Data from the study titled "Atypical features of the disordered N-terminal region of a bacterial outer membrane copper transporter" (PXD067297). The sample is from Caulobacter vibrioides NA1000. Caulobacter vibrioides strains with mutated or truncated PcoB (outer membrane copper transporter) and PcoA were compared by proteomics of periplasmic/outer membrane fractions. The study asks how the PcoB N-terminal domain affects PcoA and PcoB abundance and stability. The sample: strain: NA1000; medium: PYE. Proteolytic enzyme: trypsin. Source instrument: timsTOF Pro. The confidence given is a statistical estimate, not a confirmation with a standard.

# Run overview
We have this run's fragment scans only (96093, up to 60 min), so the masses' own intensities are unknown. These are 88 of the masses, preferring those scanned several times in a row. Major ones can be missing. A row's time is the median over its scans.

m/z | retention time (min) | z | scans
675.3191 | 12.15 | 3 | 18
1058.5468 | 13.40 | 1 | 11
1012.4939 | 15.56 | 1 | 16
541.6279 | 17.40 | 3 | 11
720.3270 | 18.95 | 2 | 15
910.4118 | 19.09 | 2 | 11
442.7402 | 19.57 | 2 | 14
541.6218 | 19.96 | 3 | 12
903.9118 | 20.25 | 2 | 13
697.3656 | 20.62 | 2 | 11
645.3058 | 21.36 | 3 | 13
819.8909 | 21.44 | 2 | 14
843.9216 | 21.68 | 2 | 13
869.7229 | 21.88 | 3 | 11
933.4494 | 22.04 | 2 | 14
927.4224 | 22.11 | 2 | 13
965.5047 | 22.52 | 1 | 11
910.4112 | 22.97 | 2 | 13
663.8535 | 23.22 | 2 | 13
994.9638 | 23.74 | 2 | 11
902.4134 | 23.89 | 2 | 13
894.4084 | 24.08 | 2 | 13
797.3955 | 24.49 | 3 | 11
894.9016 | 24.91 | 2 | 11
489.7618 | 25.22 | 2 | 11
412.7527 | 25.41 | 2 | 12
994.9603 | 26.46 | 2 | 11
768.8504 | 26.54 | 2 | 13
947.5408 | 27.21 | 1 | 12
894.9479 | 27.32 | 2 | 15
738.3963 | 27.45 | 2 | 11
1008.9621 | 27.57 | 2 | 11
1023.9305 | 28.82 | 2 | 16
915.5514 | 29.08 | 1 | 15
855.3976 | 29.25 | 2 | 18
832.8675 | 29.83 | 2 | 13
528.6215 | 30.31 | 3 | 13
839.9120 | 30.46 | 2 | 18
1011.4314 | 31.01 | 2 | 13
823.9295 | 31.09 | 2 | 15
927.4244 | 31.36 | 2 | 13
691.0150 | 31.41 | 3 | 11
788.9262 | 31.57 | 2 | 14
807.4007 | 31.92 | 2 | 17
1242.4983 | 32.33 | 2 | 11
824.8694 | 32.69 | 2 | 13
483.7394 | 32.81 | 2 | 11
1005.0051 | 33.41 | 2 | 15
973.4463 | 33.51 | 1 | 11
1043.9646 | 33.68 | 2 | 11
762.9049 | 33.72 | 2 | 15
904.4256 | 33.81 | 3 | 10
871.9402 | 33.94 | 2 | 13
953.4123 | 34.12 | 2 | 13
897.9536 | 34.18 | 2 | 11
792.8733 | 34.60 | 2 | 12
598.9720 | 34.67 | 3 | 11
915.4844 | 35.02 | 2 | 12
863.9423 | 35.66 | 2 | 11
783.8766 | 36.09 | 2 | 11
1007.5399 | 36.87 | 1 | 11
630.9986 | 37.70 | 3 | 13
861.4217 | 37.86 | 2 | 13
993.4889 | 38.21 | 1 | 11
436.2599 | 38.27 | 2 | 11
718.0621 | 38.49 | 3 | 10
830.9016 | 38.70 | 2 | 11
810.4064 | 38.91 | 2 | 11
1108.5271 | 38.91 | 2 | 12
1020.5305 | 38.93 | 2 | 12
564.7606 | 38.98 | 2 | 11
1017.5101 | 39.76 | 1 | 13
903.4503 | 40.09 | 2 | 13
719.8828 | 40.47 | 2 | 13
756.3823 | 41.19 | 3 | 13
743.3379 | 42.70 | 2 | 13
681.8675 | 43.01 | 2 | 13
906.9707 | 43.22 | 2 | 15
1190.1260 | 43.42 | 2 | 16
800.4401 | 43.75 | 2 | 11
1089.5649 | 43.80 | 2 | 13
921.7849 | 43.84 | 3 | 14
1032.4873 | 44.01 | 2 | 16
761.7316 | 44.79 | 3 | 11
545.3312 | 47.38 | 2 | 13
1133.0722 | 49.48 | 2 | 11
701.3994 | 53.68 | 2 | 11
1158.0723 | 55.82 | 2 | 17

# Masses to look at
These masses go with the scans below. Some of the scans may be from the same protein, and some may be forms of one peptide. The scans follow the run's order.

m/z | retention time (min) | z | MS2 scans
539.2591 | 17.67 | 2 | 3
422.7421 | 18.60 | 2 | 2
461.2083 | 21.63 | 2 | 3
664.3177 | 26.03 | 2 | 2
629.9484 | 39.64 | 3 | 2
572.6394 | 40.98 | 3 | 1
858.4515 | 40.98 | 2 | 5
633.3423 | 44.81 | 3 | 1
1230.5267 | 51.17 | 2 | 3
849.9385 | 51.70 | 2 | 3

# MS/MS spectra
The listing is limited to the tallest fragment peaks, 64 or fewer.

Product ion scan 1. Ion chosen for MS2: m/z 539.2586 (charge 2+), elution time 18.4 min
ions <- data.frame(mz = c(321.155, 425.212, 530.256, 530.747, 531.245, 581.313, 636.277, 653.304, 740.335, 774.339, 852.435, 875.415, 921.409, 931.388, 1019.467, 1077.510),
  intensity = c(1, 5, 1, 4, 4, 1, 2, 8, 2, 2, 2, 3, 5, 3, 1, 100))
What it could be:
* RFAYDSYR	99%
Source protein: Pyruvate, phosphate dikinase (CCNA_01538, A0A0H3C7L8)
Peak assignments: y2-NH3 (321.16), y3 (425.21), precursor-H2O²⁺ (530.26), precursor-NH3²⁺ (530.75), precursor-NH3²⁺ 13C (531.25), b5-NH3 (636.28), b5 (653.30), b6 (740.34), y6 (774.34), y7 (921.41), precursor (1077.51)

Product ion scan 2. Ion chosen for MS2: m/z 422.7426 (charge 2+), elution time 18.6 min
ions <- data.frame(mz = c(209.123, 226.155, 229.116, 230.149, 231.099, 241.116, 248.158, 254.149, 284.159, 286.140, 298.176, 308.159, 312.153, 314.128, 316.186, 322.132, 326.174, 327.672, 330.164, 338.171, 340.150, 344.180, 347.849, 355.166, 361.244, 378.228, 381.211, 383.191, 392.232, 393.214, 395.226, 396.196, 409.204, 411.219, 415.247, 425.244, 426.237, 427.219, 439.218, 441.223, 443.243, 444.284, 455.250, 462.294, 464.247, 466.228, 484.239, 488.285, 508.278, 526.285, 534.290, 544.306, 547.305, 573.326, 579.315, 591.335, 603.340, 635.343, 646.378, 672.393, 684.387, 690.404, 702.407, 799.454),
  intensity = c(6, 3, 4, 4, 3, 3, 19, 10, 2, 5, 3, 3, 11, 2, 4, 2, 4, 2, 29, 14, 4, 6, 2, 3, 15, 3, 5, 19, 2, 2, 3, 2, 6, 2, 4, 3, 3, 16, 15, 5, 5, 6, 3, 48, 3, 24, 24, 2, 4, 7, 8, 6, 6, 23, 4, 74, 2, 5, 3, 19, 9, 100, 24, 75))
What it could be:
* [Carbamidomethyl]-PVETLTK	90%
Source protein: Pyruvate, phosphate dikinase (CCNA_01538, A0A0H3C7L8)
Peak assignments: a2 (226.16), internal VE (229.12), y2-H2O (230.15), internal ET (231.10), y2 (248.16), b2 (254.15), internal TLT-H2O (298.18), internal VET-H2O (312.15), internal TLT (316.19), internal VET (330.16), internal ETL (344.18), y3 (361.24), b3 (383.19), y4-H2O (444.28), y4 (462.29), b4-H2O (466.23), b4 (484.24), y5-H2O (573.33), b5-H2O (579.32), y5 (591.34), y6-H2O (672.39), y6 (690.40)

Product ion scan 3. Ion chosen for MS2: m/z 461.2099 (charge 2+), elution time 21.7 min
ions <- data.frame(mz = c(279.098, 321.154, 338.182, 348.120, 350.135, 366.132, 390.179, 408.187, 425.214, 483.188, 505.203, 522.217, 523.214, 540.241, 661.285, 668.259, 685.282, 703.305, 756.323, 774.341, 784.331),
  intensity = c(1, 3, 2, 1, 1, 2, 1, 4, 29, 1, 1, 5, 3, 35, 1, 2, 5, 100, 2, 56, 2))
What it could be:
* FAYDSYR	99%
Source protein: Pyruvate, phosphate dikinase (CCNA_01538, A0A0H3C7L8)
Peak assignments: internal YD (279.10), y2-NH3 (321.15), y2 (338.18), internal YDS-H2O (348.12), internal AYD (350.14), internal YDS (366.13), y3-NH3 (408.19), y3 (425.21), y4-NH3 (523.21), y4 (540.24), y5 (703.31), y6 (774.34)

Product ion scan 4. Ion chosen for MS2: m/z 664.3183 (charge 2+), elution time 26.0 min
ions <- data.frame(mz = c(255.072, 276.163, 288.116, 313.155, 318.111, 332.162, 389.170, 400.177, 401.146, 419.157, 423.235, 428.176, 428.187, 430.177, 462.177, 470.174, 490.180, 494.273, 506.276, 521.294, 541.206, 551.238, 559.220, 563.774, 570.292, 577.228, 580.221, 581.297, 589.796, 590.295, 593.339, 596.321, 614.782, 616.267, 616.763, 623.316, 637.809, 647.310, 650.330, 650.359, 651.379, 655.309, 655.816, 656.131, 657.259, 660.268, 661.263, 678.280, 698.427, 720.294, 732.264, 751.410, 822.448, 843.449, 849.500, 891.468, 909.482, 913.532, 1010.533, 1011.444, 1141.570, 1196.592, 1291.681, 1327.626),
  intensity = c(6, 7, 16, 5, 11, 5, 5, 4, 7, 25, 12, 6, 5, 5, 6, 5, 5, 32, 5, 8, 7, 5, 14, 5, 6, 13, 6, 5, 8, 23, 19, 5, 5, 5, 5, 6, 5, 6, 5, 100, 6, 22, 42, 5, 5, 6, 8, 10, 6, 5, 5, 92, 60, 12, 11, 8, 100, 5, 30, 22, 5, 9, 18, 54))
What it could be:
* MGETSATGVAFTR	99%
Source protein: Pyruvate, phosphate dikinase (CCNA_01538, A0A0H3C7L8)
Peak assignments: y2 (276.16), b3 (318.11), b4-H2O (401.15), b4 (419.16), y3 (423.24), y4 (494.27), b6-H2O (559.22), y11²⁺ (570.29), b6 (577.23), y12-H2O²⁺ (589.80), y12-NH3²⁺ (590.30), y5 (593.34), y6 (650.36), precursor-H2O²⁺ (655.31), precursor-NH3²⁺ (655.82), b7-H2O (660.27), b7 (678.28), y7 (751.41), y8 (822.45), y9-H2O (891.47), y9 (909.48), y10 (1010.53), y12 (1196.59), precursor (1327.63)

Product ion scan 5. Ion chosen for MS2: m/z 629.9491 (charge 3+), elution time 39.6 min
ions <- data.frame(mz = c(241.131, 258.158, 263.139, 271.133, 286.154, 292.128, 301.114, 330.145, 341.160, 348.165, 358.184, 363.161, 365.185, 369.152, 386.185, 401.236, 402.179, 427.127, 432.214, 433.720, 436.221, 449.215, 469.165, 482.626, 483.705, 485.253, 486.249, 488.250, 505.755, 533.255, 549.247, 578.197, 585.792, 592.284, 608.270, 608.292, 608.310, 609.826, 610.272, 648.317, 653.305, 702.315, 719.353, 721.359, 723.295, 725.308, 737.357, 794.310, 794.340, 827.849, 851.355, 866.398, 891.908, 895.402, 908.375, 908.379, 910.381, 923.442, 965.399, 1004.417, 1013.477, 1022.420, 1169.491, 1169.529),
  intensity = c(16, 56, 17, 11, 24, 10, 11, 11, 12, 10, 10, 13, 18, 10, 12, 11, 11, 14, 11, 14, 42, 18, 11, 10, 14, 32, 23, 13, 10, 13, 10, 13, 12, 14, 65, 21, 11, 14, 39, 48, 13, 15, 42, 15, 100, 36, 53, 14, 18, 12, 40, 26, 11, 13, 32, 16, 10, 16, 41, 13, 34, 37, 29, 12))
What it could be:
* AQWVYAFGGGGADGDASMK	99%
Source protein: Pyruvate, phosphate dikinase (CCNA_01538, A0A0H3C7L8)
Peak assignments: internal WV-CO (258.16), internal VY (263.14), internal WV (286.15), internal GGAD (301.11), y3-NH3 (348.17), a3 (358.18), y3 (365.19), b3-NH3 (369.15), b3 (386.19), y4 (436.22), b4 (485.25), y6 (608.27), b5 (648.32), b6-NH3 (702.32), b6 (719.35), y7 (723.30), y8 (794.34), y9 (851.36), y10 (908.38), b8 (923.44), y11 (965.40), y12-H2O (1004.42), y12 (1022.42), y13 (1169.49)

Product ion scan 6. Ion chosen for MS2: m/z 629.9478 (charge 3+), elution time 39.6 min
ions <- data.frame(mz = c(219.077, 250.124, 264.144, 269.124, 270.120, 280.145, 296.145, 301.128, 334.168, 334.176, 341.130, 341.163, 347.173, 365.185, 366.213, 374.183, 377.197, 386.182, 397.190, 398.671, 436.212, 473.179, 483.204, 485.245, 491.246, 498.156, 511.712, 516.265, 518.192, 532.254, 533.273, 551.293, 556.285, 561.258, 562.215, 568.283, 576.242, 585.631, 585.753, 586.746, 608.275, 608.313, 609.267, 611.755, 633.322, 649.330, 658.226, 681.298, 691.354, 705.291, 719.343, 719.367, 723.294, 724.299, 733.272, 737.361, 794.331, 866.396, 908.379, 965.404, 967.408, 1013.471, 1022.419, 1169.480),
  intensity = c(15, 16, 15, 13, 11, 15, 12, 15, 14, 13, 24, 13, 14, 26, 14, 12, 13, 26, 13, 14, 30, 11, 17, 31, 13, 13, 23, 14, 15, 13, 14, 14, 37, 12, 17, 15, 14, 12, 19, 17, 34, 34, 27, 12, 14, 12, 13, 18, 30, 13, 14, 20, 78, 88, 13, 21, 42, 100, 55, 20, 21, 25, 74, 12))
The same precursor as scan 5 and at about the same time. Recurring here: that scan's y3, y6, y7, y8, y10, y11, y12 and y13.
What it could be:
* AQWVYAFGGGGADGDASMK	98%
Source protein: Pyruvate, phosphate dikinase (CCNA_01538, A0A0H3C7L8)
Peak assignments: internal VYA (334.18), y3-H2O (347.17), y3 (365.19), b3 (386.18), y11²⁺ (483.20), b4 (485.25), y12²⁺ (511.71), y13-H2O²⁺ (576.24), y6 (608.28), y14-H2O²⁺ (611.76), a6 (691.35), y7-H2O (705.29), b6 (719.34), y7 (723.29), y8 (794.33), y10 (908.38), y11 (965.40), y12 (1022.42), y13 (1169.48)

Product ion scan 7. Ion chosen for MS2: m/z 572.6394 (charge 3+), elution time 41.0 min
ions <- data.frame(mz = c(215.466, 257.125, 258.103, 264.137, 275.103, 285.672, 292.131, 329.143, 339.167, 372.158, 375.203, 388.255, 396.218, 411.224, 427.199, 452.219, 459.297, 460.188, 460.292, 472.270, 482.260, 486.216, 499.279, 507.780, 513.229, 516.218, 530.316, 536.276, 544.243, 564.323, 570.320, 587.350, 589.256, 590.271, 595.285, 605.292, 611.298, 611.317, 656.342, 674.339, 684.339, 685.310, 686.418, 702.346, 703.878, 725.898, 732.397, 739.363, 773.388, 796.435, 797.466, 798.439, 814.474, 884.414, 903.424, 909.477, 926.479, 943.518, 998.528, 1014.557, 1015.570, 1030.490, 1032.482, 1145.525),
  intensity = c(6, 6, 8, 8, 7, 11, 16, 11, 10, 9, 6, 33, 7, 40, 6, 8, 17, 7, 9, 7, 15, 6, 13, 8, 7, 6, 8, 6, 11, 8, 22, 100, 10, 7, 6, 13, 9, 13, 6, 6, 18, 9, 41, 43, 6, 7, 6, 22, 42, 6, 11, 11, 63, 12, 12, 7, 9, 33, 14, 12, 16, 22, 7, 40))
What it could be:
* QYPAELAEQVQAGLAK	99%
Source protein: Pyruvate, phosphate dikinase (CCNA_01538, A0A0H3C7L8)
Peak assignments: internal QAG (257.13), a2 (264.14), b2-NH3 (275.10), b2 (292.13), internal AEQ (329.14), b3-NH3 (372.16), y4 (388.26), internal PAEL (411.22), y5 (459.30), y9²⁺ (472.27), internal PAELA (482.26), y10-NH3²⁺ (499.28), y10²⁺ (507.78), y11²⁺ (564.32), y6-NH3 (570.32), y6 (587.35), b5 (589.26), b6-H2O (684.34), b6-NH3 (685.31), y7 (686.42), b6 (702.35), y14-H2O²⁺ (703.88), b7 (773.39), y8-NH3 (797.47), y8 (814.47), b8-H2O (884.41), y9-NH3 (926.48), y9 (943.52), y10 (1014.56), b9 (1030.49)

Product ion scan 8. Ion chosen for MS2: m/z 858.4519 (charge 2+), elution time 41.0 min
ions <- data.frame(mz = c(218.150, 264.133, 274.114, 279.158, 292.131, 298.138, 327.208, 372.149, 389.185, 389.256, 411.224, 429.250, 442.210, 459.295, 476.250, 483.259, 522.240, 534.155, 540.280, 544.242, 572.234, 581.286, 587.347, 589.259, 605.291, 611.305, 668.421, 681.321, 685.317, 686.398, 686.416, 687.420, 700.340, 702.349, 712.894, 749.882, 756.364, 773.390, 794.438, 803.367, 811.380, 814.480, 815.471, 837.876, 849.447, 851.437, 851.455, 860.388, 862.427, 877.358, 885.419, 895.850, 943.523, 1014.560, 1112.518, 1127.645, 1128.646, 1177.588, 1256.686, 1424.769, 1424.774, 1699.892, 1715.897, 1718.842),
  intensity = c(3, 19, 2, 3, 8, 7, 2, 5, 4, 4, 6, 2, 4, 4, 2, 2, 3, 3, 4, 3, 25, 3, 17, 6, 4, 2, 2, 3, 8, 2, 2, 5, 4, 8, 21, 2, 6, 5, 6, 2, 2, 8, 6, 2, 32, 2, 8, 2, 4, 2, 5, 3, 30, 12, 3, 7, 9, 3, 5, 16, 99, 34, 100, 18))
The same neutral mass as scan 7, at another charge and at about the same time. Recurring here: scan 7's b6, b7, y5, y6, y7, y8, y9 and y10.
What it could be:
* QYPAELAEQVQAGLAK	99%
Source protein: Pyruvate, phosphate dikinase (CCNA_01538, A0A0H3C7L8)
Peak assignments: y2 (218.15), a2 (264.13), b2-H2O (274.11), b2 (292.13), internal PAE (298.14), b3-NH3 (372.15), b3 (389.19), internal PAEL (411.22), b4-H2O (442.21), y5 (459.30), b5-NH3 (572.23), y6 (587.35), b5 (589.26), internal PAELAE (611.31), b6-NH3 (685.32), y7 (686.42), b6 (702.35), y14²⁺ (712.89), b7-NH3 (756.36), b7 (773.39), y15²⁺ (794.44), y8 (814.48), precursor-H2O²⁺ (849.45), y9 (943.52), y10 (1014.56), b10-NH3 (1112.52), y11 (1127.65), y11 13C (1128.65), y12 (1256.69), y14 (1424.77), precursor (1715.90)

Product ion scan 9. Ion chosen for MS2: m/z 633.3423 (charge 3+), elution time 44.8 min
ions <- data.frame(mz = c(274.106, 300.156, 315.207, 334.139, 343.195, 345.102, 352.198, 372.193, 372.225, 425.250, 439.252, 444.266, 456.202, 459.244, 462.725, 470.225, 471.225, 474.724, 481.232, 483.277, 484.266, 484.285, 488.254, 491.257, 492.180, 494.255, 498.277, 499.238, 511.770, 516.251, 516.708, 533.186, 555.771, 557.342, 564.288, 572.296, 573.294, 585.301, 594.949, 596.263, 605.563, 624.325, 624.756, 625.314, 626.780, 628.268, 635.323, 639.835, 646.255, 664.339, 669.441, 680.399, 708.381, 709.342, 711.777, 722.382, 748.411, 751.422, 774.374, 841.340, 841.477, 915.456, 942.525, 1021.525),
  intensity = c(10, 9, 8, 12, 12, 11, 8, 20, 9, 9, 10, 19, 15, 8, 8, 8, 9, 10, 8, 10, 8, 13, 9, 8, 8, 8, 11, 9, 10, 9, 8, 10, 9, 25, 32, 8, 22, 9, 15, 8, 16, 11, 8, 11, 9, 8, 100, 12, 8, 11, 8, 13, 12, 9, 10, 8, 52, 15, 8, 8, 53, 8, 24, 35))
What it could be:
* AGEIITIDGSVGDILAGAPK as its M+1 isotope	70%
Source protein: a variant or close relative of Pyruvate, phosphate dikinase (CCNA_01538, A0A0H3C7L8), if the peptide is right
Peak assignments: y3 (315.21), y4 (372.23), b5 (484.29), y7 (669.44), b7-H2O (680.40), y9 (841.48)

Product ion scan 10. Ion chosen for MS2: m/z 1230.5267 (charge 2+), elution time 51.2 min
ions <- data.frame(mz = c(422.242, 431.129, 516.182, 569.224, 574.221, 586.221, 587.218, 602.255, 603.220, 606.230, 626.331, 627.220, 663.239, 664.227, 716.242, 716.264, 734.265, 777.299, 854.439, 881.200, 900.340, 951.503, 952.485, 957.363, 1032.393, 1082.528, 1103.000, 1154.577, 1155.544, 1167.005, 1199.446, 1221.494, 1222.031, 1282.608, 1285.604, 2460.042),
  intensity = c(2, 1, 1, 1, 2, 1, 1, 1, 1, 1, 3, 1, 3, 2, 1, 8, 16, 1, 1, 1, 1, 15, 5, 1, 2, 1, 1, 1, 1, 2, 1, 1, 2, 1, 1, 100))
What it could be:
* EEMGDTAPSMEEAMPEVFGQFK	90%
Source protein: Pyruvate, phosphate dikinase (CCNA_01538, A0A0H3C7L8)
Peak assignments: y3 (422.24), internal PSMEE (574.22), y5 (626.33), b6 (663.24), b7-H2O (716.26), b7 (734.27), y7 (854.44), b9-H2O (900.34), y8 (951.50), y9 (1082.53), precursor-H2O²⁺ (1221.49), precursor-NH3²⁺ (1222.03), y11 (1282.61), precursor (2460.04)

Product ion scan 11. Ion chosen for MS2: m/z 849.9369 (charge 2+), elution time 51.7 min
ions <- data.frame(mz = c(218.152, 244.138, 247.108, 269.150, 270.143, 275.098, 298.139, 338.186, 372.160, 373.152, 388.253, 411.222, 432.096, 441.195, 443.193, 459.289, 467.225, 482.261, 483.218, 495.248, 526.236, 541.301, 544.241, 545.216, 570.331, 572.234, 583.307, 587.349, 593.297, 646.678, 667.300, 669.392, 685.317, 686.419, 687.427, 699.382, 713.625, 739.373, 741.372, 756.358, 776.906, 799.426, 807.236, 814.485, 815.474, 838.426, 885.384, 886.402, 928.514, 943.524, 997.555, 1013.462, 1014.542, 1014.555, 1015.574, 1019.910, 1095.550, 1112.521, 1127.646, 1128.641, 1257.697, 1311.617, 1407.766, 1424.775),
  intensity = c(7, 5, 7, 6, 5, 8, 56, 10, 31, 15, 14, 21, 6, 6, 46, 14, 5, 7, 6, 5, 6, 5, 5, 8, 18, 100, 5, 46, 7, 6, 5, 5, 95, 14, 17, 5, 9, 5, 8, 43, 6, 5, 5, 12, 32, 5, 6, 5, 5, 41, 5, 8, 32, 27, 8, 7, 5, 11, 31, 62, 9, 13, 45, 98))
Against scan 8, this peptide measures about 17.03 Da lighter. Recurring here: scan 8's y5, y6, y7, y8, y9, y10, y11 and y14. Shifted by that mass: that scan's b2 to 275.10, b3 to 372.16, b5 to 572.23, b6 to 685.32, b7 to 756.36.
What it could be:
* [Gln->pyro-Glu]-QYPAELAEQVQAGLAK	99%
Source protein: Pyruvate, phosphate dikinase (CCNA_01538, A0A0H3C7L8)
Peak assignments: y2 (218.15), a2 (247.11), b2 (275.10), internal PAE (298.14), b3 (372.16), y4 (388.25), internal PAEL (411.22), b4 (443.19), y5 (459.29), internal PAELA (482.26), a5 (544.24), y6-NH3 (570.33), b5 (572.23), y6 (587.35), b6-H2O (667.30), y7-NH3 (669.39), b6 (685.32), y7 (686.42), b7 (756.36), y8 (814.49), b8 (885.38), y9 (943.52), b9 (1013.46), y10 (1014.56), b10 (1112.52), y11 (1127.65), b12 (1311.62), y14-NH3 (1407.77), y14 (1424.78)

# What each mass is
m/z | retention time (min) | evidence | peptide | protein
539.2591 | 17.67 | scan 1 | RFAYDSYR | Pyruvate, phosphate dikinase (A0A0H3C7L8)
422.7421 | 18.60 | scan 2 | [Carbamidomethyl]-PVETLTK | Pyruvate, phosphate dikinase (A0A0H3C7L8)
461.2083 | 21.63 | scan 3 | FAYDSYR | Pyruvate, phosphate dikinase (A0A0H3C7L8)
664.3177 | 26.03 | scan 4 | MGETSATGVAFTR | Pyruvate, phosphate dikinase (A0A0H3C7L8)
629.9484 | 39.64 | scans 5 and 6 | AQWVYAFGGGGADGDASMK | Pyruvate, phosphate dikinase (A0A0H3C7L8)
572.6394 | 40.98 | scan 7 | QYPAELAEQVQAGLAK | Pyruvate, phosphate dikinase (A0A0H3C7L8)
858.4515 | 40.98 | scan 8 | QYPAELAEQVQAGLAK | Pyruvate, phosphate dikinase (A0A0H3C7L8)
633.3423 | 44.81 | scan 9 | AGEIITIDGSVGDILAGAPK as its M+1 isotope (uncertain) | a variant or close relative of Pyruvate, phosphate dikinase (A0A0H3C7L8), if the peptide is right
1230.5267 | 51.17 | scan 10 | EEMGDTAPSMEEAMPEVFGQFK | Pyruvate, phosphate dikinase (A0A0H3C7L8)
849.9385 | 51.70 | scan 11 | [Gln->pyro-Glu]-QYPAELAEQVQAGLAK | Pyruvate, phosphate dikinase (A0A0H3C7L8)

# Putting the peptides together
- Scans 1, 2, 3, 4, 5, 6, 7, 8, 10 and 11: 7 peptides of Pyruvate, phosphate dikinase (CCNA_01538, A0A0H3C7L8). These scans cover residues 2-27, 67-82, 138-145, 257-269 and 307-328 of its 896 residues. Scan 9 may belong here too.